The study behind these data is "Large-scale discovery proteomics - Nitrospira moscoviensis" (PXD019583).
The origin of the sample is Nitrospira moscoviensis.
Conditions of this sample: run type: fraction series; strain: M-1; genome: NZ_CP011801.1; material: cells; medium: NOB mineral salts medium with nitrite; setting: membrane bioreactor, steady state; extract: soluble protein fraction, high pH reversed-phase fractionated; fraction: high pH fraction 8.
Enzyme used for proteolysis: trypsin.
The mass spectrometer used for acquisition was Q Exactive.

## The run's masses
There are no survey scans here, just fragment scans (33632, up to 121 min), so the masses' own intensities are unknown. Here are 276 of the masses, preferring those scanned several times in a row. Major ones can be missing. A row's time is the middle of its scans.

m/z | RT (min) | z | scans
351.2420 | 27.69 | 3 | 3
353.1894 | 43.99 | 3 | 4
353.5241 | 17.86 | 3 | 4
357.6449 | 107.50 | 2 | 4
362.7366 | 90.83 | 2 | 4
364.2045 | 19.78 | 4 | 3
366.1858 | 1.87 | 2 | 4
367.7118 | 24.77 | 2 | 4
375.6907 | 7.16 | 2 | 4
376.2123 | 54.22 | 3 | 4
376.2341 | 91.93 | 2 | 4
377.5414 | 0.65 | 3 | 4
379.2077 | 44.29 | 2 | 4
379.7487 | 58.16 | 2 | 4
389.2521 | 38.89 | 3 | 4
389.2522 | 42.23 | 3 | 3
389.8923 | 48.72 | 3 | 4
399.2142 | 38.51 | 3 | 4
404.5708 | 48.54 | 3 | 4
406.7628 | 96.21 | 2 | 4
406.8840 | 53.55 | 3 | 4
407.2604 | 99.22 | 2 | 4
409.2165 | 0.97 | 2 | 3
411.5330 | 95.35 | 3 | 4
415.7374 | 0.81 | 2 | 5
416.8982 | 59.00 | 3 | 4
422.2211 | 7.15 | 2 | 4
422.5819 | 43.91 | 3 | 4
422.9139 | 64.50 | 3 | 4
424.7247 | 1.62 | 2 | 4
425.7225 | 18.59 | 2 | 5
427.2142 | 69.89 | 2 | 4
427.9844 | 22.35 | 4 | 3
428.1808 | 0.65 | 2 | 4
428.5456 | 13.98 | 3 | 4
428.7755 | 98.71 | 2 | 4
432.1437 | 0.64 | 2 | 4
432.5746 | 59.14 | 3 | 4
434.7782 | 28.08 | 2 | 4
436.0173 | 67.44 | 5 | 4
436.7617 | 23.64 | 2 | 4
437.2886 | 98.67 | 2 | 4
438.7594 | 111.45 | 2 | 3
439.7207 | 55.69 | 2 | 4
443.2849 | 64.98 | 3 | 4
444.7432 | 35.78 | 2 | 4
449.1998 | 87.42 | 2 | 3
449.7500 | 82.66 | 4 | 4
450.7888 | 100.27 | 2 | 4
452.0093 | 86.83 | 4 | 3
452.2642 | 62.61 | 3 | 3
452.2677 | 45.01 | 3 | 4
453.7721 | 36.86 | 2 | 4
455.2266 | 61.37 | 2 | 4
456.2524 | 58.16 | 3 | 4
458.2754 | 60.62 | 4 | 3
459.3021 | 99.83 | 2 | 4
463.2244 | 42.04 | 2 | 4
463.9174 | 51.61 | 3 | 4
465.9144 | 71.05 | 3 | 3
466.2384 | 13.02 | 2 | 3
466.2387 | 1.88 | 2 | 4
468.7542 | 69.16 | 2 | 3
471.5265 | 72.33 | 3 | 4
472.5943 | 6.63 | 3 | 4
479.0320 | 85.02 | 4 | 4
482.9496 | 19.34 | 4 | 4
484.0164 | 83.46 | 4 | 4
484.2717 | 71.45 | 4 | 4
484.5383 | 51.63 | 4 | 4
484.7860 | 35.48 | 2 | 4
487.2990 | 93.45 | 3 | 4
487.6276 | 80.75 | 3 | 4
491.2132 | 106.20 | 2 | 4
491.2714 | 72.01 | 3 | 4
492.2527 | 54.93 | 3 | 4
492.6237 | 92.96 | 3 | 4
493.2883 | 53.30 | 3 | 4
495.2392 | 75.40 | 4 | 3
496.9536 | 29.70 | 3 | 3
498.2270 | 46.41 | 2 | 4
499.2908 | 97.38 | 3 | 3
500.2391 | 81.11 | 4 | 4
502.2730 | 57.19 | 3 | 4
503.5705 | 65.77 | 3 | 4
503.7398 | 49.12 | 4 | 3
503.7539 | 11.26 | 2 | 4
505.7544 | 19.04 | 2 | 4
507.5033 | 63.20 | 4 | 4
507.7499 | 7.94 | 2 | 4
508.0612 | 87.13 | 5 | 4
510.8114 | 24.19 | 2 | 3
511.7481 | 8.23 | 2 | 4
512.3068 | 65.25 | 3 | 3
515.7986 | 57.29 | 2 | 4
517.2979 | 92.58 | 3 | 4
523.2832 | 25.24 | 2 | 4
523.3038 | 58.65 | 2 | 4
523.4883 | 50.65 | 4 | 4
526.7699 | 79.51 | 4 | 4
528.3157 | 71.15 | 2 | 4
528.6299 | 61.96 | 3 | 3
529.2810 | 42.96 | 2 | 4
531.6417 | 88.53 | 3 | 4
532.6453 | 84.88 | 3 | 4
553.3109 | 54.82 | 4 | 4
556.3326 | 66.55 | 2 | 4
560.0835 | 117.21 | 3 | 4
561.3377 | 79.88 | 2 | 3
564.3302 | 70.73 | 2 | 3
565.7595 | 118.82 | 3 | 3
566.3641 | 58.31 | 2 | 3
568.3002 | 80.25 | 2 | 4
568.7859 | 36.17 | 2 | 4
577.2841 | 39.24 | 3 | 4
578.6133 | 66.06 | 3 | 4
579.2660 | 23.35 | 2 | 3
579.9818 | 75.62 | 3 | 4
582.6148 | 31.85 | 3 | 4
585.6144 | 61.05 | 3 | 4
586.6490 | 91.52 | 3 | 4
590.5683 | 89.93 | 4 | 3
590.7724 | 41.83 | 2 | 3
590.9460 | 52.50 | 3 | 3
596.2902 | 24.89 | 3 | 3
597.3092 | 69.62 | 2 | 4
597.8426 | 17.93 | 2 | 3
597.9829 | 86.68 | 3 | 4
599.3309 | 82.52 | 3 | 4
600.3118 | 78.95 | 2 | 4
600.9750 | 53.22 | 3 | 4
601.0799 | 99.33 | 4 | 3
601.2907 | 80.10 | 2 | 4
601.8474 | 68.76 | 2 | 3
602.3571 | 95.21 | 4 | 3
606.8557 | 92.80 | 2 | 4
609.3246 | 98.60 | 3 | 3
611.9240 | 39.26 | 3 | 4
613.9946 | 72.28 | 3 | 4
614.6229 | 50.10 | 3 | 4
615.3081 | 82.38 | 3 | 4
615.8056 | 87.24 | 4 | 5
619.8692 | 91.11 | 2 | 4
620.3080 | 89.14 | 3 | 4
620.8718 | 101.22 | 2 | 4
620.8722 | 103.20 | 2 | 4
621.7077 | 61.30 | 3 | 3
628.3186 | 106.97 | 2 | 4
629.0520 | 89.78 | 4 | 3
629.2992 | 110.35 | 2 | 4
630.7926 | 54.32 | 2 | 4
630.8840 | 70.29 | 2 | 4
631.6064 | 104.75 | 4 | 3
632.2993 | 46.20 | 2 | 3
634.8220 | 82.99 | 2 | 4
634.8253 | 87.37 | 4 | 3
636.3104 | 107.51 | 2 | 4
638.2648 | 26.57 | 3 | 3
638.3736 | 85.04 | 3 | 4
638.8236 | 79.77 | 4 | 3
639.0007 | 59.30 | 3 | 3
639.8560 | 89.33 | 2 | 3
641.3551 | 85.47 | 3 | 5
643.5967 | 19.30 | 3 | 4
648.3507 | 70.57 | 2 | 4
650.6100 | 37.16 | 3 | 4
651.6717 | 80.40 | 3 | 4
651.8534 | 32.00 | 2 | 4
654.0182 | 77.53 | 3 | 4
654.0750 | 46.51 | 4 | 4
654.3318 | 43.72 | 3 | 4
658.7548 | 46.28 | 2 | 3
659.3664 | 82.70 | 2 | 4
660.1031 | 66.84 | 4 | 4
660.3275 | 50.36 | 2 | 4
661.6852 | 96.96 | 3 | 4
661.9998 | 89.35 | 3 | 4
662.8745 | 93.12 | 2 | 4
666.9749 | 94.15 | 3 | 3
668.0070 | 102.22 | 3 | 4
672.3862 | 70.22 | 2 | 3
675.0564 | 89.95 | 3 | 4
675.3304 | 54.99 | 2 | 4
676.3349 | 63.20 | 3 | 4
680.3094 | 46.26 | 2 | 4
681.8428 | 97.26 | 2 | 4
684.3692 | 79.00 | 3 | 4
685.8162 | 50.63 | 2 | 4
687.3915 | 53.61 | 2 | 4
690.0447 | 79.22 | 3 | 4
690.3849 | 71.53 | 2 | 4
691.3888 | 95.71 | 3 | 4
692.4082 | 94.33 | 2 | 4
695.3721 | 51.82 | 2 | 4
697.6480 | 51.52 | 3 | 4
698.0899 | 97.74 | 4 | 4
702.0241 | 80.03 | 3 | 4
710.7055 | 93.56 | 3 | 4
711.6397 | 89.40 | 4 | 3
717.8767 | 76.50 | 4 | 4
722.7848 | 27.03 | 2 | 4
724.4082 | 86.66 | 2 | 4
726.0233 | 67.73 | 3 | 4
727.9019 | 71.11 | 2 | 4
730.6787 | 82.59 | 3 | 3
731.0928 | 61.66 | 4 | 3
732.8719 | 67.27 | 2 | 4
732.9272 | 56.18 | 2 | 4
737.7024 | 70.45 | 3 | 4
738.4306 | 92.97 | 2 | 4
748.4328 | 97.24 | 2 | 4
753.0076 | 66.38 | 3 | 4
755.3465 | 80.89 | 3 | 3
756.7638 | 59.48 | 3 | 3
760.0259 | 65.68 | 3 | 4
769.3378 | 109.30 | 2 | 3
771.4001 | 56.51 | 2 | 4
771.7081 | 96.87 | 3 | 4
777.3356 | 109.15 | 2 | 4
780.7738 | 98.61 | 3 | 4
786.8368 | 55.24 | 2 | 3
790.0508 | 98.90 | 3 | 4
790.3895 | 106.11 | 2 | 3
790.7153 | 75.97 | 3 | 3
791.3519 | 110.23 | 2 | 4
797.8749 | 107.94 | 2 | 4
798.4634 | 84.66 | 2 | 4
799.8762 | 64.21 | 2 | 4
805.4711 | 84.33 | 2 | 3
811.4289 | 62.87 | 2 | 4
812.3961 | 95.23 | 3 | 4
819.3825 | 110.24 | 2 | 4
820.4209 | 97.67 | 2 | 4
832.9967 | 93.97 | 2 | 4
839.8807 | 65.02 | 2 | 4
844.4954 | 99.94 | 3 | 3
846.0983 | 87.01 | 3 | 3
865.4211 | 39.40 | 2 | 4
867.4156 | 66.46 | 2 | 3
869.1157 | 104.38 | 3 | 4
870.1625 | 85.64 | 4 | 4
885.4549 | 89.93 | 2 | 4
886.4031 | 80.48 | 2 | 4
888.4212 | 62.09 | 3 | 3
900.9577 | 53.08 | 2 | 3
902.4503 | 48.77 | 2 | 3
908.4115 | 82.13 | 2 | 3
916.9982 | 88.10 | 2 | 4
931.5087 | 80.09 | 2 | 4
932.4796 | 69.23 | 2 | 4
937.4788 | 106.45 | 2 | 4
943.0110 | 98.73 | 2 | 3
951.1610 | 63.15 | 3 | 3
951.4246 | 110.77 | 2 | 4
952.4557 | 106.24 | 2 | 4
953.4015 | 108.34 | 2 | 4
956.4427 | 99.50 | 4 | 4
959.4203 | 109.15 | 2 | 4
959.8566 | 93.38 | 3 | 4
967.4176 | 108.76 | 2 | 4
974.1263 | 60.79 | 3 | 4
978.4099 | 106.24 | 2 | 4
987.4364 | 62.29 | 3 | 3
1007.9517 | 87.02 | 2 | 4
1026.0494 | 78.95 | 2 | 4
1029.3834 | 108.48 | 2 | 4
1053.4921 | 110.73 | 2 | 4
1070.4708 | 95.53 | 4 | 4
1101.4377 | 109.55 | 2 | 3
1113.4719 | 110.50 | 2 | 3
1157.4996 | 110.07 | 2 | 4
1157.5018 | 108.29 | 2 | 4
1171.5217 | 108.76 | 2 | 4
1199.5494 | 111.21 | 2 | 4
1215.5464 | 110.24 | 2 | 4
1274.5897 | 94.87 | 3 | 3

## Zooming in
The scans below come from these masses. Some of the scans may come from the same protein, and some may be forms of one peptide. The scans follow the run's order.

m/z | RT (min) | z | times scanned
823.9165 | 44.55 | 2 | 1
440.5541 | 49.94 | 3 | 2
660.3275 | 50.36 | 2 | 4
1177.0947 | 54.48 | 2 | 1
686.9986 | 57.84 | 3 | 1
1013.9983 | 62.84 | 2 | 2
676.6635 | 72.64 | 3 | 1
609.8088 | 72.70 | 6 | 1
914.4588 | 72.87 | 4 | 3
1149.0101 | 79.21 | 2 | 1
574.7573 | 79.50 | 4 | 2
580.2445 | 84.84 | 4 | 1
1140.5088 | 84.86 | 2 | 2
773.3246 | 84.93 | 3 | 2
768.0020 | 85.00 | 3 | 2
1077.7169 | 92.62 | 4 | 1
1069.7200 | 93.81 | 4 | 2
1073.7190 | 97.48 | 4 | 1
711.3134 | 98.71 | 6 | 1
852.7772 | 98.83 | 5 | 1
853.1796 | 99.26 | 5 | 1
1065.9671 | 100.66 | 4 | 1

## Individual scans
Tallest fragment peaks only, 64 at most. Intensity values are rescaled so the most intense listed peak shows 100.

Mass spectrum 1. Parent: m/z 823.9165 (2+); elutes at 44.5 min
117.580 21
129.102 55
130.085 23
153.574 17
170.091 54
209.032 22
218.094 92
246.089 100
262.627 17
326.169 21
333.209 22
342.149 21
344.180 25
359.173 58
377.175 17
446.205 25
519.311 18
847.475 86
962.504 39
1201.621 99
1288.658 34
Peaks accounted for:
- 847.48: y7
- 962.50: y8
- 1201.62: y11
- 1288.66: y12
- 246.09: b2
- 359.17: b3
- 446.21: b4
- 129.10: y1-18
- 130.09: y1-17
- 342.15: b3-17
- 218.09: a2
Putative peptide: NMLSPAAN[+0.9840]FQARPTK
Confidence: 0.90
Next best: none

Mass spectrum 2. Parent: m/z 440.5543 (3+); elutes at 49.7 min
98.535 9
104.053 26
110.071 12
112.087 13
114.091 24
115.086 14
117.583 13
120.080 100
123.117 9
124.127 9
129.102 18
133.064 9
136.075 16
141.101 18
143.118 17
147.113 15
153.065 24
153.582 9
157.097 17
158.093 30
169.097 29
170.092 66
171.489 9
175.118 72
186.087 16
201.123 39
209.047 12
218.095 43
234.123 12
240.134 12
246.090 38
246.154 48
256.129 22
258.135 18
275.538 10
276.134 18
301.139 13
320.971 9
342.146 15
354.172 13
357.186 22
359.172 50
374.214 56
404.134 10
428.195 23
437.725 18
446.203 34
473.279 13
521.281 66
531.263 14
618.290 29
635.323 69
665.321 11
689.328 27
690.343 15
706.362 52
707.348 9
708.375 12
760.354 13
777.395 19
Compared with scan 1, this peptide measures about 327.18 Da lighter. The peaks in common include that scan's b2, b3 and b4. Moved by the same mass: scan 1's y8 to 635.32 (y5 here).
Peaks accounted for:
- 175.12: y1
- 246.15: y2
- 374.21: y3
- 521.28: y4
- 635.32: y5
- 706.36: y6
- 777.40: y7
- 437.73: y8^2
- 246.09: b2
- 359.17: b3
- 446.20: b4
- 158.09: y1-17
- 357.19: y3-17
- 618.29: y5-17
- 689.33: y6-17
- 342.15: b3-17
- 428.20: b4-18
- 218.10: a2
- 141.10: PA-28 internal
- 169.10: PA internal
- 186.09: AN internal
- 201.12: LS internal
- 240.13: PAA internal
- 256.13: SPA internal
- 276.13: FQ internal
- 104.05: Imm-M
- 112.09: Imm-R-17
- 120.08: Imm-F
Putative peptide: NMLSPAANFQAR
Confidence: 0.99
Next best: none

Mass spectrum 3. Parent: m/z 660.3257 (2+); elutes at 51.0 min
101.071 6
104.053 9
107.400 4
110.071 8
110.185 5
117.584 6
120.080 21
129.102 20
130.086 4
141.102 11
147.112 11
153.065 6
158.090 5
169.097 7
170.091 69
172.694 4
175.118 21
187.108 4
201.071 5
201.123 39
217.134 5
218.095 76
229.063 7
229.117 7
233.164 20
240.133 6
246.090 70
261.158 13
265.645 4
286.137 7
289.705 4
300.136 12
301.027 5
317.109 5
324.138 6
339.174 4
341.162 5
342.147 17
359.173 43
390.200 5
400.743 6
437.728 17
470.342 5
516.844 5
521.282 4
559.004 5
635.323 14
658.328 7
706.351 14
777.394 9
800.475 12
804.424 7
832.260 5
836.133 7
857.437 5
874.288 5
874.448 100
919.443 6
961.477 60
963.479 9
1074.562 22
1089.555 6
Same neutral mass as scan 2, at another charge. The peaks in common include scan 2's b2, b3, y1, y4, y5, y7 and y8^2.
Peaks accounted for:
- 175.12: y1
- 521.28: y4
- 635.32: y5
- 777.39: y7
- 874.45: y8
- 437.73: y8^2
- 961.48: y9
- 1074.56: y10
- 246.09: b2
- 359.17: b3
- 158.09: y1-17
- 229.06: b2-17
- 341.16: b3-18
- 342.15: b3-17
- 218.10: a2
- 141.10: PA-28 internal
- 169.10: PA internal
- 201.12: LS internal
- 240.13: PAA internal
- 101.07: Imm-Q
- 104.05: Imm-M
- 120.08: Imm-F
Putative peptide: NMLSPAANFQAR
Confidence: 0.99
Next best: none

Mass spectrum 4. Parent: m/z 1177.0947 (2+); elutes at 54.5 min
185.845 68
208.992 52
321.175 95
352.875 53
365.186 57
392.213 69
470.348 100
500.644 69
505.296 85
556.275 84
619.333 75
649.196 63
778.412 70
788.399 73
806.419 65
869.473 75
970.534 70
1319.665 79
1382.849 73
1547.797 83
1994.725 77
Peaks accounted for:
- 321.18: y3
- 392.21: y4
- 505.30: y5
- 619.33: y6
- 869.47: y8
- 970.53: y9
- 1319.67: y11
- 1547.80: y13
- 556.28: b5
- 806.42: b7
- 788.40: b7-18
- 778.41: a7
Putative peptide: PTKNDHIEVWYTHLNLASSK
Confidence: 0.90
Next best: none

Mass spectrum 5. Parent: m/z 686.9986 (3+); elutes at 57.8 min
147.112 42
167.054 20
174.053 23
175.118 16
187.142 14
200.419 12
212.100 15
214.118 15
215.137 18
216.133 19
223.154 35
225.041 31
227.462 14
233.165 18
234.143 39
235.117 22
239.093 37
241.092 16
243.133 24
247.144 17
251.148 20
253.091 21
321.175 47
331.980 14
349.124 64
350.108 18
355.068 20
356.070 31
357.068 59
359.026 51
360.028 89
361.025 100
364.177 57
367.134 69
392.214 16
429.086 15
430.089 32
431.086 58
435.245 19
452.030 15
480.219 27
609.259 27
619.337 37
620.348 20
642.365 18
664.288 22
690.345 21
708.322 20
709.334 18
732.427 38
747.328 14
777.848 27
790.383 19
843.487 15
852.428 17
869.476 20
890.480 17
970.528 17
Against scan 4, this peptide measures about 294.20 Da lighter. The peaks in common include scan 4's y3, y4, y6, y8 and y9.
Peaks accounted for:
- 147.11: y1
- 234.14: y2
- 321.18: y3
- 392.21: y4
- 619.34: y6
- 732.43: y7
- 869.48: y8
- 435.25: y8^2
- 970.53: y9
- 790.38: y13^2
- 367.13: b3
- 480.22: b4
- 609.26: b5
- 708.32: b6
- 664.29: b10^2
- 777.85: b12^2
- 216.13: y2-18
- 349.12: b3-18
- 350.11: b3-17
Putative peptide: NDHIEVW[+31.9898]YTHLNLASSK
Confidence: 0.85
Next best: none

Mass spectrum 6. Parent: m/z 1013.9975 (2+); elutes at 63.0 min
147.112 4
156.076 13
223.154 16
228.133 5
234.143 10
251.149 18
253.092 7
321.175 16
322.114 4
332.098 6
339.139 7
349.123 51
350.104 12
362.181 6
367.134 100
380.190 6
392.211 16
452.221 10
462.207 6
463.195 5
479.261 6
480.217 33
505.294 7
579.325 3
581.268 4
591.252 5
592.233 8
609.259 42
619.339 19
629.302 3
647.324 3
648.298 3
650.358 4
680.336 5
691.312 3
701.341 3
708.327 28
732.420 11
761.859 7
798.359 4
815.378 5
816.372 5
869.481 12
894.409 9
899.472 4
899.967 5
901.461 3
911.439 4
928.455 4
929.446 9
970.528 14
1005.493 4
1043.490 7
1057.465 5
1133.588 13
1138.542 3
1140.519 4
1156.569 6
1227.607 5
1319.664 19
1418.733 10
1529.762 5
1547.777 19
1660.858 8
Against scan 5, the neutral mass is about 31.99 Da lighter. Shared peaks include that scan's y1, y2, y3, y4, y6, y7, y8 and y9. Moved by the same mass, divided by the ion's charge: that scan's b12^2 to 761.86.
Peaks accounted for:
- 147.11: y1
- 234.14: y2
- 321.18: y3
- 392.21: y4
- 505.29: y5
- 619.34: y6
- 732.42: y7
- 869.48: y8
- 970.53: y9
- 1133.59: y10
- 1319.66: y11
- 1418.73: y12
- 1547.78: y13
- 1660.86: y14
- 367.13: b3
- 480.22: b4
- 609.26: b5
- 708.33: b6
- 894.41: b7
- 1057.47: b8
- 761.86: b12^2
- 1529.76: y13-18
- 349.12: b3-18
- 350.10: b3-17
- 462.21: b4-18
- 463.20: b4-17
- 591.25: b5-18
- 592.23: b5-17
- 339.14: a3
- 452.22: a4
- 581.27: a5
- 680.34: a6
- 1005.49: precursor-17^2
- 223.15: HI-28 internal
- 228.13: LN internal
- 251.15: HI internal
- 253.09: DH internal
- 362.18: HIE-18 internal
- 380.19: HIE internal
- 479.26: HIEV internal
Putative peptide: NDHIEVWYTHLNLASSK
Confidence: 0.99
Next best: none

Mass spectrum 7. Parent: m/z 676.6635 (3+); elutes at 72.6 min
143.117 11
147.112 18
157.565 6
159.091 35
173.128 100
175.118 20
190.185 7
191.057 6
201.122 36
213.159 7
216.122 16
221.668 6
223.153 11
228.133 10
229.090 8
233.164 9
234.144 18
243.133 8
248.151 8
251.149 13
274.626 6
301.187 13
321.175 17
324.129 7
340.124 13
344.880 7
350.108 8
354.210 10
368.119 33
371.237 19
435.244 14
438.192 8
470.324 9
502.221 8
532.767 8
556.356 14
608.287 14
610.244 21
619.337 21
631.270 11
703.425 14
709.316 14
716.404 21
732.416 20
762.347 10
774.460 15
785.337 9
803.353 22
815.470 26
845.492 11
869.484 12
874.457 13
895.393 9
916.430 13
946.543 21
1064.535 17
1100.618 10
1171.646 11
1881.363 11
Against scan 6, the neutral mass is about 0.99 Da heavier. Shared peaks include scan 6's y1, y2, y3, y6, y7 and y8. Moved by the same mass, divided by the ion's charge: scan 6's b3 to 368.12, b5 to 610.24, b6 to 709.32, b7 to 895.39, b12^2 to 762.35.
Peaks accounted for:
- 147.11: y1
- 234.14: y2
- 321.18: y3
- 619.34: y6
- 732.42: y7
- 869.48: y8
- 435.24: y8^2
- 368.12: b3
- 610.24: b5
- 709.32: b6
- 895.39: b7
- 762.35: b12^2
- 350.11: b3-18
- 340.12: a3
- 159.09: Imm-W
Putative peptide: N[+0.9840]DHIEVWYTHLNLASSK
Confidence: 0.95
Next best: none

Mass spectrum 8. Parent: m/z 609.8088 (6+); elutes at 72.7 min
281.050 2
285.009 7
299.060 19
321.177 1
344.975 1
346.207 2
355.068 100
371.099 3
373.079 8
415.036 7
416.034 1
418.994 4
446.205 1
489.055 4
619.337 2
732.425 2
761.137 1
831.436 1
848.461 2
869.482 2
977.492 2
Relative to scan 4, this peptide measures about 1300.63 Da heavier. The peaks in common include that scan's y3, y6 and y8.
Peaks accounted for:
- 321.18: y3
- 619.34: y6
- 732.43: y7
- 869.48: y8
- 446.21: b4
Putative peptide: NMLSPAANFQARPTKNDHIEVWYTHLNLASSK
Confidence: 0.60
Next best: none

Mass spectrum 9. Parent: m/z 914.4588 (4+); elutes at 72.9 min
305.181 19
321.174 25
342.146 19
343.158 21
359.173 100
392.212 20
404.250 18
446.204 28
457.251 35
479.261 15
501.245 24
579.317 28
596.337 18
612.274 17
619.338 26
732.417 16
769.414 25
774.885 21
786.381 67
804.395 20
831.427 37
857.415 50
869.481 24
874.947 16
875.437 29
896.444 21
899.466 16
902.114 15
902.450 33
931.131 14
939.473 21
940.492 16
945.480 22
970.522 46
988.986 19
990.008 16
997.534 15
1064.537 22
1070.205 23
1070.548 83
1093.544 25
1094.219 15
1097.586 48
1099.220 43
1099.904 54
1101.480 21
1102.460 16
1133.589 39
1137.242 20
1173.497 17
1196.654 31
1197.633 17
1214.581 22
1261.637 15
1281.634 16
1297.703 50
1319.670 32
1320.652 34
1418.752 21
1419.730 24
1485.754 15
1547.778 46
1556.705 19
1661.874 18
Peaks accounted for:
- 321.17: y3
- 392.21: y4
- 619.34: y6
- 732.42: y7
- 869.48: y8
- 970.52: y9
- 1133.59: y10
- 1319.67: y11
- 1547.78: y13
- 899.47: y15^2
- 1070.21: y28^3
- 1099.22: y29^3
- 359.17: b3
- 446.20: b4
- 342.15: b3-17
- 479.26: HIEV internal
- 501.25: PAANF internal
- 1070.55: y28^3 iso1
Putative peptide: NMLSPAANFQARPTKNDHIEVWYTHLNLASSK isolated at M+1
Confidence: 0.80
Next best: none

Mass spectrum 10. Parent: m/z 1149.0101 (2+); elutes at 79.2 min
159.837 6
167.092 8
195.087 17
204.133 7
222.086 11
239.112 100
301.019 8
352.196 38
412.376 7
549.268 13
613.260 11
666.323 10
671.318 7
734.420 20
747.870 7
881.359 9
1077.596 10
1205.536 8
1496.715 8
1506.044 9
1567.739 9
Peaks accounted for:
- 204.13: y2
- 613.26: y5
- 881.36: y7
- 239.11: b2
- 352.20: b3
- 666.32: b6
- 549.27: y5-64
- 1205.54: y10-64
Putative peptide: THIGQEVDFTWTHMFM[+15.9949]DGK isolated at M+1
Confidence: 0.85
Next best: THIGQEVDFTWTHM[+15.9949]FMDGK isolated at M+1 (prob. 0.05)

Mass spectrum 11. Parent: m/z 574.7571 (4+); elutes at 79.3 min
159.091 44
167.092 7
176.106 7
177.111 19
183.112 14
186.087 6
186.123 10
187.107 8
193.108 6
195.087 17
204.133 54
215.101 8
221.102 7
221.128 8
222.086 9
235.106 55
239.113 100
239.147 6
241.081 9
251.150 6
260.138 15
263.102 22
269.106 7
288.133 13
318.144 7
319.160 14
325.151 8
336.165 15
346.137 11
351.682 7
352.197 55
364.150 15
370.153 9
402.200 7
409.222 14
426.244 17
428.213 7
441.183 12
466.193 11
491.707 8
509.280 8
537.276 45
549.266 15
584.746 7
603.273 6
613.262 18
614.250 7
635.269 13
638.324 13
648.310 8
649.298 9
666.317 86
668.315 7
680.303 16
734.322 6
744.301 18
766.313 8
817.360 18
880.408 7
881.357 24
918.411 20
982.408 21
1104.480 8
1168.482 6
Peaks accounted for:
- 204.13: y2
- 319.16: y3
- 466.19: y4
- 613.26: y5
- 744.30: y6
- 881.36: y7
- 441.18: y7^2
- 982.41: y8
- 491.71: y8^2
- 1168.48: y9
- 584.75: y9^2
- 635.27: y10^2
- 766.31: y12^2
- 239.11: b2
- 352.20: b3
- 409.22: b4
- 537.28: b5
- 666.32: b6
- 880.41: b8
- 186.12: y2-18
- 187.11: y2-17
- 549.27: y5-64
- 680.30: y6-64
- 817.36: y7-64
- 918.41: y8-64
- 1104.48: y9-64
- 603.27: y10-64^2
- 734.32: y12-64^2
- 221.10: b2-18
- 260.14: b5-18^2
- 648.31: b6-18
- 649.30: b6-17
- 325.15: b6-17^2
- 509.28: a5
- 638.32: a6
- 186.09: GQ internal
- 215.10: VD internal
- 235.11: DF-28 internal
- 251.15: HI internal
- 263.10: DF internal
- 269.11: HM internal
- 288.13: TW internal
- 346.14: DFT-18 internal
- 364.15: DFT internal
- 370.15: THM internal
- 428.21: IGQE internal
- 159.09: Imm-W
Putative peptide: THIGQEVDFTWTHMFM[+15.9949]DGK
Confidence: 0.99
Next best: none

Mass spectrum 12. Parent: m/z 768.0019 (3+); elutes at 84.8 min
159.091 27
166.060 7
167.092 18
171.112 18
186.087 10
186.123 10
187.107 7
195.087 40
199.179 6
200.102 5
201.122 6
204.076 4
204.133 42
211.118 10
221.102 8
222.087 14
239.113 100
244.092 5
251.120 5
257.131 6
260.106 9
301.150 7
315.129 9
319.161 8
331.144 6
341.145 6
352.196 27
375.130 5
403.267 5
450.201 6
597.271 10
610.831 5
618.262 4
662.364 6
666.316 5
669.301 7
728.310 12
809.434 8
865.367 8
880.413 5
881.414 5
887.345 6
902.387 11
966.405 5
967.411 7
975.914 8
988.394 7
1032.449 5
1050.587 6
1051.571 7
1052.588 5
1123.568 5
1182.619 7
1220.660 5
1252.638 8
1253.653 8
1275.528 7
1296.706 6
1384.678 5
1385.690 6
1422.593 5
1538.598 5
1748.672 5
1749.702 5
Peaks accounted for: none made
Putative peptide: unknown

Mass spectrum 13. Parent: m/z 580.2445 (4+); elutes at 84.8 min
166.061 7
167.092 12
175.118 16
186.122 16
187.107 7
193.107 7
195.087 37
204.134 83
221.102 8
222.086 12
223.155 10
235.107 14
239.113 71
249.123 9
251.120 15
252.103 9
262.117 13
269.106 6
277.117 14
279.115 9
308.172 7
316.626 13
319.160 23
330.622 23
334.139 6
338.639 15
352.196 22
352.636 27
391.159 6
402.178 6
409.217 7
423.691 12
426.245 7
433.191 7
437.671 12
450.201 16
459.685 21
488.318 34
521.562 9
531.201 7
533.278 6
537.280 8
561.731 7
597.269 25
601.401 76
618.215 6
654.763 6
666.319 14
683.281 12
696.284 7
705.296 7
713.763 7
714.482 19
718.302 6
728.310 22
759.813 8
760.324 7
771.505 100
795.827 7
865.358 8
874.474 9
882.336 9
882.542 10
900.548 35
Against scan 11, this peptide measures about 21.95 Da heavier. The peaks in common include that scan's b2, b3, b4, b5, y2 and y3.
Peaks accounted for:
- 204.13: y2
- 319.16: y3
- 450.20: y4
- 597.27: y5
- 728.31: y6
- 865.36: y7
- 433.19: y7^2
- 239.11: b2
- 352.20: b3
- 409.22: b4
- 537.28: b5
- 352.64: b6^2
- 459.69: b8^2
- 795.83: b13^2
- 186.12: y2-18
- 187.11: y2-17
- 882.34: y14-18^2
- 221.10: b2-18
- 718.30: b12-18^2
- 308.17: HIG internal
Putative peptide: THIGQEVDFTWTHMFMDGK + a calcium ion in place of two protons (+37.947 Da) (site open)
Confidence: 0.90
Next best: none

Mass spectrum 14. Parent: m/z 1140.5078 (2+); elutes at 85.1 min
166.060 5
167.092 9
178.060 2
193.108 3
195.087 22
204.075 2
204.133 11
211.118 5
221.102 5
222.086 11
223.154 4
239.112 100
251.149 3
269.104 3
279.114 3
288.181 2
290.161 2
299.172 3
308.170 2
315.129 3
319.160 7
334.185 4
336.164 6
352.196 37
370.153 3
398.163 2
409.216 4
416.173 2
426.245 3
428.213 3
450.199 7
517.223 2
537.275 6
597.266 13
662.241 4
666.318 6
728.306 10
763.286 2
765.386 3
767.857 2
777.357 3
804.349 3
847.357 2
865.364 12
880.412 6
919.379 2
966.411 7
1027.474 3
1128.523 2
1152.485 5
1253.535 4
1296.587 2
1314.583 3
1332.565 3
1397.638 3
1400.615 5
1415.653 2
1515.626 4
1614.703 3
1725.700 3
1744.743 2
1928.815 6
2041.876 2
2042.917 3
Against scan 11, the neutral mass is about 16.00 Da lighter. Shared peaks include scan 11's b2, b3, b4, b5, b6, b8, y2 and y3. Shifted by that mass: scan 11's y4 to 450.20, y5 to 597.27, y6 to 728.31, y7 to 865.36, y8 to 966.41.
Peaks accounted for:
- 204.13: y2
- 319.16: y3
- 450.20: y4
- 597.27: y5
- 728.31: y6
- 865.36: y7
- 966.41: y8
- 1152.49: y9
- 1253.54: y10
- 1400.62: y11
- 1515.63: y12
- 1614.70: y13
- 1928.82: y16
- 239.11: b2
- 352.20: b3
- 409.22: b4
- 537.28: b5
- 666.32: b6
- 765.39: b7
- 880.41: b8
- 1027.47: b9
- 1128.52: b10
- 1415.65: b12
- 847.36: y7-18
- 221.10: b2-18
- 334.19: b3-18
- 1296.59: b11-18
- 1397.64: b12-18
- 767.86: b13-18^2
- 211.12: a2
- 223.15: HI-28 internal
- 251.15: HI internal
- 269.10: HM internal
- 279.11: MF internal
- 299.17: IGQ internal
- 308.17: HIG internal
- 315.13: GQE internal
- 370.15: THM internal
- 416.17: HMF internal
- 428.21: IGQE internal
- 517.22: THMF internal
Putative peptide: THIGQEVDFTWTHMFMDGK
Confidence: 0.99
Next best: none

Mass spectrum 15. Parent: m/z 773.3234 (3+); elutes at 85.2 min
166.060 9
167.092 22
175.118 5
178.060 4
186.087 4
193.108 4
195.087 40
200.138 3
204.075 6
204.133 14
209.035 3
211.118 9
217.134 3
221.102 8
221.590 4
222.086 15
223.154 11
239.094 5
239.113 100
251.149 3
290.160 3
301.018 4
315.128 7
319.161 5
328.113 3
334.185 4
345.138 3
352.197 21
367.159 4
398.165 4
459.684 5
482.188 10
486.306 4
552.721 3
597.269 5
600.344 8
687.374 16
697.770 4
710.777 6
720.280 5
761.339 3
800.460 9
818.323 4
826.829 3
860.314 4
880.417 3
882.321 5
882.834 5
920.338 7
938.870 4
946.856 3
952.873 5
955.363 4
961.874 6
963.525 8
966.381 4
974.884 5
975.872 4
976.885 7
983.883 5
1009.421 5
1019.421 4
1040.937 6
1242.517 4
Peaks accounted for:
- 204.13: y2
- 319.16: y3
- 597.27: y5
- 826.83: y13^2
- 983.88: y16^2
- 239.11: b2
- 352.20: b3
- 459.68: b8^2
- 818.32: y13-17^2
- 882.83: y14-17^2
- 946.86: y15-17^2
- 974.88: y16-18^2
- 221.10: b2-18
- 334.19: b3-18
- 211.12: a2
- 315.13: GQE internal
Putative peptide: THIGQEVDFTWTHMFMDGK and a calcium ion in place of two protons (+37.947 Da), position not fixed by the fragments
Confidence: 0.40
Next best: none

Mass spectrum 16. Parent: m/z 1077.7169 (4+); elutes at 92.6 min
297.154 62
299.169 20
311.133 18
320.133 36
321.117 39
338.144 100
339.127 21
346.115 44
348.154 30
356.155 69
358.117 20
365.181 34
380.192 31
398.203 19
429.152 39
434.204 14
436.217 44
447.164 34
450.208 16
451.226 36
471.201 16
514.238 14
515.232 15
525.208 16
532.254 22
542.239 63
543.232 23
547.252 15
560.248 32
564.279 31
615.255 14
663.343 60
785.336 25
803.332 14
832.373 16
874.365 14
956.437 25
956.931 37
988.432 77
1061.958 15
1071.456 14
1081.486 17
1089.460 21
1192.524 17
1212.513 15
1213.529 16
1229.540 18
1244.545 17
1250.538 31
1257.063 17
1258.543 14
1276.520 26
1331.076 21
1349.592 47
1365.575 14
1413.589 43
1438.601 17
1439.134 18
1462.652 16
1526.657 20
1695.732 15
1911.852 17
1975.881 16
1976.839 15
Peaks accounted for:
- 365.18: y2
- 436.22: y3
- 564.28: y4
- 663.34: y5
- 1276.52: y10
- 1413.59: y11
- 1526.66: y12
- 832.37: y13^2
- 1975.88: y16
- 988.43: y16^2
- 1061.96: y17^2
- 1192.52: y19^2
- 1257.06: y20^2
- 346.12: b3
- 447.16: b4
- 560.25: b5
- 348.15: y2-17
- 547.25: y4-17
- 1071.46: y8-17
- 1081.49: y9-64
- 1258.54: y10-18
- 1349.59: y11-64
- 956.44: y16-64^2
- 429.15: b4-18
- 542.24: b5-18
- 543.23: b5-17
- 1439.13: b27-18^2
- 532.25: a5
- 297.15: PGAA internal
- 299.17: VQA internal
- 398.20: PGAAT internal
- 434.20: ANTF internal
- 450.21: PTNH internal
- 956.93: y16-64^2 iso1
Putative peptide: ANC[+57.0215]TLPGAATGC[+57.0215]STANTFENFFPTNHIHMGYM[+15.9949]DVQAW[+31.9898]K
Confidence: 0.25
Next best: ANC[+57.0215]TLPGAATGC[+57.0215]STANTFENFFPTNHIHM[+15.9949]GYMDVQAW[+31.9898]K (prob. 0.15)

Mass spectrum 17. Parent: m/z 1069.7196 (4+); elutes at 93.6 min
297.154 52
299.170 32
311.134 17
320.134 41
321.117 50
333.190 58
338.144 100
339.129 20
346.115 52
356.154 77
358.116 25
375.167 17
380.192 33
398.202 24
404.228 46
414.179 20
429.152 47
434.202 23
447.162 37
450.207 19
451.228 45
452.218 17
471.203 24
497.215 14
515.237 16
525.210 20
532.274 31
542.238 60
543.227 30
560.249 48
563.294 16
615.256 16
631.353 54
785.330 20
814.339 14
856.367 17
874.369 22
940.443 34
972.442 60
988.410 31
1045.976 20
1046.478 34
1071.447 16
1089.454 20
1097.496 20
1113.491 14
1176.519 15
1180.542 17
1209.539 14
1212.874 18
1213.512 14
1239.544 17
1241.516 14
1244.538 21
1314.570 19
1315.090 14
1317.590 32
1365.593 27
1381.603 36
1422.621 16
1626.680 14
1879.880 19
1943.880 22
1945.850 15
Peaks accounted for:
- 333.19: y2
- 404.23: y3
- 631.35: y5
- 1113.49: y9
- 1244.54: y10
- 1381.60: y11
- 1943.88: y16
- 972.44: y16^2
- 1045.98: y17^2
- 1176.52: y19^2
- 1239.54: y33^3
- 346.12: b3
- 447.16: b4
- 560.25: b5
- 1180.54: y10-64
- 1317.59: y11-64
- 1879.88: y16-64
- 940.44: y16-64^2
- 429.15: b4-18
- 542.24: b5-18
- 543.23: b5-17
- 297.15: PGAA internal
- 299.17: VQA internal
- 375.17: C[+57.0215]TL internal
- 398.20: PGAAT internal
- 434.20: ANTF internal
- 450.21: PTNH internal
- 563.29: PTNHI internal
- 1046.48: y17^2 iso1
Putative peptide: ANC[+57.0215]TLPGAATGC[+57.0215]STANTFENFFPTNHIHMGYM[+15.9949]DVQAWK
Confidence: 0.60
Next best: ANC[+57.0215]TLPGAATGC[+57.0215]STANTFENFFPTNHIHM[+15.9949]GYMDVQAWK (prob. 0.30)

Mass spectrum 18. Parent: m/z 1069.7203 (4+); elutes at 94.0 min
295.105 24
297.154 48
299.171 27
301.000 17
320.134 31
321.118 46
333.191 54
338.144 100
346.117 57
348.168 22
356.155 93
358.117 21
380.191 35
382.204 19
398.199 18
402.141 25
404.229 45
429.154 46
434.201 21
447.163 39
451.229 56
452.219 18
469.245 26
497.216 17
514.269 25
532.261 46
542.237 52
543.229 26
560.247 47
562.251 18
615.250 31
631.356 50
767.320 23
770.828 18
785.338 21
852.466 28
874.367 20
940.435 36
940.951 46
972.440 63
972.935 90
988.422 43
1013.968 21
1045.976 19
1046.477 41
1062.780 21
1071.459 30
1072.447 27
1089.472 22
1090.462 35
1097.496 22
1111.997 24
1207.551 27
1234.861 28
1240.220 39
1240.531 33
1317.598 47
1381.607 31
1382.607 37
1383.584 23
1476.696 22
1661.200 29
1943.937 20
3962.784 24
Peaks accounted for:
- 333.19: y2
- 404.23: y3
- 631.36: y5
- 1097.50: y9
- 1381.61: y11
- 972.44: y16^2
- 1045.98: y17^2
- 346.12: b3
- 447.16: b4
- 560.25: b5
- 1317.60: y11-64
- 1476.70: y12-18
- 429.15: b4-18
- 542.24: b5-18
- 543.23: b5-17
- 1382.61: b26-18^2
- 297.15: PGAA internal
- 299.17: VQA internal
- 398.20: PGAAT internal
- 434.20: ANTF internal
- 972.94: y16^2 iso1
- 1046.48: y17^2 iso1
Putative peptide: ANC[+57.0215]TLPGAATGC[+57.0215]STANTFENFFPTNHIHM[+15.9949]GYMDVQAWK
Confidence: 0.85
Next best: none

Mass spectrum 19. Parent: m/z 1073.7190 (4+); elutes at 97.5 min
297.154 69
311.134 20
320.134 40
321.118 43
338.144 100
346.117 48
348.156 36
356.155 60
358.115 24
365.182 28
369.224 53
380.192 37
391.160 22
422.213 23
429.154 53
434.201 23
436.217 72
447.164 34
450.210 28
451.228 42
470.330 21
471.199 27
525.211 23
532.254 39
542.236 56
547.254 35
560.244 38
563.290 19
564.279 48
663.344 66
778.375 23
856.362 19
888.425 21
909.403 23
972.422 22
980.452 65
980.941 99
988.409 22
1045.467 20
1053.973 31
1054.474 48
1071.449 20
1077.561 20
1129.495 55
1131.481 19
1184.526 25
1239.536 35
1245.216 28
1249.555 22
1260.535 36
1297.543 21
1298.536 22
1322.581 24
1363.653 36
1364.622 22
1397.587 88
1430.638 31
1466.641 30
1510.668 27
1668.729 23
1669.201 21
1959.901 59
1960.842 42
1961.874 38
Peaks accounted for:
- 365.18: y2
- 436.22: y3
- 564.28: y4
- 663.34: y5
- 778.38: y6
- 909.40: y7
- 1129.50: y9
- 1260.54: y10
- 1397.59: y11
- 1510.67: y12
- 1959.90: y16
- 980.45: y16^2
- 1053.97: y17^2
- 1184.53: y19^2
- 1322.58: y21^2
- 346.12: b3
- 447.16: b4
- 560.24: b5
- 348.16: y2-17
- 547.25: y4-17
- 1054.47: y8-18
- 1045.47: y17-17^2
- 1364.62: y22-17^2
- 429.15: b4-18
- 542.24: b5-18
- 532.25: a5
- 297.15: PGAA internal
- 391.16: FEN internal
- 434.20: ANTF internal
- 450.21: PTNH internal
- 563.29: PTNHI internal
Putative peptide: ANC[+57.0215]TLPGAATGC[+57.0215]STANTFENFFPTNHIHMGYMDVQAW[+31.9898]K
Confidence: 0.40
Next best: none

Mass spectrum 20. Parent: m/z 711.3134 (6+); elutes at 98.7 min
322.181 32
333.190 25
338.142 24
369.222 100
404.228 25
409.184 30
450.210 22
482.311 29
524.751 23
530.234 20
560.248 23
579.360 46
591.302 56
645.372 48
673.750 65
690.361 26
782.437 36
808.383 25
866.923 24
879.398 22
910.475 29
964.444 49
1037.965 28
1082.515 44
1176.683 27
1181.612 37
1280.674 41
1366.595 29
Peaks accounted for:
- 333.19: y2
- 404.23: y3
- 808.38: y13^2
- 964.44: y16^2
- 1037.97: y17^2
- 560.25: b5
Putative peptide: ANC[+57.0215]TLPGAATGC[+57.0215]STAN[+0.9840]TFENFFPTNHIHMGYMDVQAWK isolated at M+2
Confidence: 0.25
Next best: ANC[+57.0215]TLPGAATGC[+57.0215]STANTFEN[+0.9840]FFPTNHIHMGYMDVQAWK isolated at M+2 (prob. 0.25)

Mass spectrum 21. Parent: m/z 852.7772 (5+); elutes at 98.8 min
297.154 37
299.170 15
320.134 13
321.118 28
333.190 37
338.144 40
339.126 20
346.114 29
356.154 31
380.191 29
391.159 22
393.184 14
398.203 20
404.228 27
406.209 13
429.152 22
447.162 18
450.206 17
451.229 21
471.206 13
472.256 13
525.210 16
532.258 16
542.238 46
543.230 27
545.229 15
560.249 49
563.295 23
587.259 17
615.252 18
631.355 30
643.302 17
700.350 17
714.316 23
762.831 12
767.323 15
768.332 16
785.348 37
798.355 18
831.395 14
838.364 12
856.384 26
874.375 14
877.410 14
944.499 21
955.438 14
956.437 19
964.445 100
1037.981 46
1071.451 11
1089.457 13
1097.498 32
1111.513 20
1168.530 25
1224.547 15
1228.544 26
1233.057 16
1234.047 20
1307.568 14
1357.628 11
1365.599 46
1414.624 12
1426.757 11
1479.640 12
Compared with scan 18, the neutral mass is about 16.00 Da lighter. Recurring here: scan 18's b3, b4, b5, y2, y3, y5 and y9. Shifted by that mass, divided by the ion's charge: scan 18's y11 to 1365.60, y16^2 to 964.45, y17^2 to 1037.98.
Peaks accounted for:
- 333.19: y2
- 404.23: y3
- 631.36: y5
- 877.41: y7
- 1097.50: y9
- 1228.54: y10
- 1365.60: y11
- 964.45: y16^2
- 643.30: y16^3
- 1037.98: y17^2
- 1111.51: y18^2
- 1168.53: y19^2
- 1233.06: y20^2
- 346.11: b3
- 447.16: b4
- 560.25: b5
- 714.32: b7
- 785.35: b8
- 856.38: b9
- 955.44: y16-18^2
- 1224.55: y20-17^2
- 429.15: b4-18
- 542.24: b5-18
- 768.33: b8-17
- 297.15: PGAA internal
- 299.17: VQA internal
- 391.16: FEN internal
- 398.20: PGAAT internal
- 450.21: PTNH internal
- 700.35: PTNHIH internal
Putative peptide: ANC[+57.0215]TLPGAATGC[+57.0215]STANTFENFFPTNHIHMGYMDVQAWK
Confidence: 0.90
Next best: none

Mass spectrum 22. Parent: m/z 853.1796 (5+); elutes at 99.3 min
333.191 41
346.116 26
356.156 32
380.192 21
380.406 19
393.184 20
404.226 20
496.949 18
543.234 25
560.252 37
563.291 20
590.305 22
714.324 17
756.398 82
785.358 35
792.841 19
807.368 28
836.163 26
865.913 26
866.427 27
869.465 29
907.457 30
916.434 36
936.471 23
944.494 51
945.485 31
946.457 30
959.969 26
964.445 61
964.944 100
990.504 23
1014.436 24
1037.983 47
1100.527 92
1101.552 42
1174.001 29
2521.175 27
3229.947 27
Peaks accounted for:
- 333.19: y2
- 404.23: y3
- 964.45: y16^2
- 1037.98: y17^2
- 346.12: b3
- 560.25: b5
- 714.32: b7
- 785.36: b8
- 563.29: PTNHI internal
- 964.94: y16^2 iso1
Putative peptide: ANC[+57.0215]TLPGAATGC[+57.0215]STANTFENFFPTNHIHMGYMDVQAWK isolated at M+2
Confidence: 0.55
Next best: none

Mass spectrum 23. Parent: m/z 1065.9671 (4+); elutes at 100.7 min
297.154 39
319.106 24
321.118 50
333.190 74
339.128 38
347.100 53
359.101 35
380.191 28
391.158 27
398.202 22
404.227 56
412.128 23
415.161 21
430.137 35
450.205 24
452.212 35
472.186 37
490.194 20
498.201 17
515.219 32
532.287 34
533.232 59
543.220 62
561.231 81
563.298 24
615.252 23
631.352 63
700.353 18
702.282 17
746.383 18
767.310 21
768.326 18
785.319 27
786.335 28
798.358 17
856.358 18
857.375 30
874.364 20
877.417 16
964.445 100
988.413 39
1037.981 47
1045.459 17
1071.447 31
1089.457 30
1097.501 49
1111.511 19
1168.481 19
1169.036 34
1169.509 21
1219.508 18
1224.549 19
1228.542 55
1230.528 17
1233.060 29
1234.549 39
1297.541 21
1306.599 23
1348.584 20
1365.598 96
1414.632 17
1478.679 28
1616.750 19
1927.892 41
Relative to scan 21, the neutral mass is about 0.99 Da heavier. Shared peaks include scan 21's y7, y9, y10, y11, y16^2, y17^2, y18^2 and y20^2. Shifted by that mass: scan 21's b3 to 347.10, b5 to 561.23, b8 to 786.34, b9 to 857.38.
Peaks accounted for:
- 333.19: y2
- 404.23: y3
- 532.29: y4
- 631.35: y5
- 746.38: y6
- 877.42: y7
- 1097.50: y9
- 1228.54: y10
- 1365.60: y11
- 1478.68: y12
- 1927.89: y16
- 964.45: y16^2
- 1037.98: y17^2
- 1111.51: y18^2
- 1233.06: y20^2
- 1306.60: y21^2
- 347.10: b3
- 561.23: b5
- 786.34: b8
- 857.38: b9
- 1348.58: y11-17
- 1224.55: y20-17^2
- 430.14: b4-18
- 543.22: b5-18
- 768.33: b8-18
- 319.11: a3
- 533.23: a5
- 297.15: PGAA internal
- 391.16: FEN internal
- 398.20: PGAAT internal
- 450.21: PTNH internal
- 490.19: N[+0.9840]C[+57.0215]TL internal
- 700.35: PTNHIH internal
Putative peptide: AN[+0.9840]C[+57.0215]TLPGAATGC[+57.0215]STANTFENFFPTNHIHMGYMDVQAWK
Confidence: 0.95
Next best: none

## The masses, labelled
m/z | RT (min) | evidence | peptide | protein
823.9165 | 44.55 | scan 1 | NMLSPAAN[+0.9840]FQARPTK | Alginate export domain-containing protein (A0A0K2GIM6)
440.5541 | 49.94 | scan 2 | NMLSPAANFQAR | Alginate export domain-containing protein (A0A0K2GIM6)
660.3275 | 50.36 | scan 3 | NMLSPAANFQAR | Alginate export domain-containing protein (A0A0K2GIM6)
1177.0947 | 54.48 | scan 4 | PTKNDHIEVWYTHLNLASSK | Alginate export domain-containing protein (A0A0K2GIM6)
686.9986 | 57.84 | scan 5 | NDHIEVW[+31.9898]YTHLNLASSK | Alginate export domain-containing protein (A0A0K2GIM6)
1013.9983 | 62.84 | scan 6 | NDHIEVWYTHLNLASSK | Alginate export domain-containing protein (A0A0K2GIM6)
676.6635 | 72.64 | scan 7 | N[+0.9840]DHIEVWYTHLNLASSK | Alginate export domain-containing protein (A0A0K2GIM6)
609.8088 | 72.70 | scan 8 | NMLSPAANFQARPTKNDHIEVWYTHLNLASSK (uncertain) | Alginate export domain-containing protein (A0A0K2GIM6), if the peptide is right
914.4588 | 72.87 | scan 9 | NMLSPAANFQARPTKNDHIEVWYTHLNLASSK isolated at M+1 (uncertain) | Alginate export domain-containing protein (A0A0K2GIM6), if the peptide is right
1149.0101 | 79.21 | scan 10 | THIGQEVDFTWTHMFM[+15.9949]DGK isolated at M+1 (site uncertain) | Alginate export domain-containing protein (A0A0K2GIM6)
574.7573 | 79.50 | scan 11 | THIGQEVDFTWTHMFM[+15.9949]DGK | Alginate export domain-containing protein (A0A0K2GIM6)
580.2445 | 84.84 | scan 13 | THIGQEVDFTWTHMFMDGK + a calcium ion in place of two protons (+37.947 Da) (site open) | Alginate export domain-containing protein (A0A0K2GIM6)
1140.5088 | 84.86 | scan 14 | THIGQEVDFTWTHMFMDGK | Alginate export domain-containing protein (A0A0K2GIM6)
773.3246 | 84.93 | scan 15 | THIGQEVDFTWTHMFMDGK, carrying a calcium ion in place of two protons (+37.947 Da) at an undetermined site (only a guess) | Alginate export domain-containing protein (A0A0K2GIM6), if the peptide is right
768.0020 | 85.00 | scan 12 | unlabelled | -
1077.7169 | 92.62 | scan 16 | ANC[+57.0215]TLPGAATGC[+57.0215]STANTFENFFPTNHIHMGYM[+15.9949]DVQAW[+31.9898]K (only a guess) | Alginate export domain-containing protein (A0A0K2GIM6), if the peptide is right
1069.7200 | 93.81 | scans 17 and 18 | ANC[+57.0215]TLPGAATGC[+57.0215]STANTFENFFPTNHIHM[+15.9949]GYMDVQAWK | Alginate export domain-containing protein (A0A0K2GIM6)
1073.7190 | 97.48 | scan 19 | ANC[+57.0215]TLPGAATGC[+57.0215]STANTFENFFPTNHIHMGYMDVQAW[+31.9898]K (only a guess) | Alginate export domain-containing protein (A0A0K2GIM6), if the peptide is right
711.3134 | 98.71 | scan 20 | ANC[+57.0215]TLPGAATGC[+57.0215]STAN[+0.9840]TFENFFPTNHIHMGYMDVQAWK isolated at M+2 (only a guess) | Alginate export domain-containing protein (A0A0K2GIM6), if the peptide is right
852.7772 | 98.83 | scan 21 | ANC[+57.0215]TLPGAATGC[+57.0215]STANTFENFFPTNHIHMGYMDVQAWK | Alginate export domain-containing protein (A0A0K2GIM6)
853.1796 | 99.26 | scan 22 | ANC[+57.0215]TLPGAATGC[+57.0215]STANTFENFFPTNHIHMGYMDVQAWK isolated at M+2 (uncertain) | Alginate export domain-containing protein (A0A0K2GIM6), if the peptide is right
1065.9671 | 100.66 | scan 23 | AN[+0.9840]C[+57.0215]TLPGAATGC[+57.0215]STANTFENFFPTNHIHMGYMDVQAWK | Alginate export domain-containing protein (A0A0K2GIM6)

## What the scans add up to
- Scans 1, 2, 3, 4, 5, 6, 7, 10, 11, 13, 14, 17, 18, 21 and 23: 6 peptides of Alginate export domain-containing protein (NITMOv2_4425, A0A0K2GIM6). These scans cover residues 423-492 and 513-531 of its 568 residues. Scans 8, 9, 15, 16, 19, 20 and 22 may belong here too.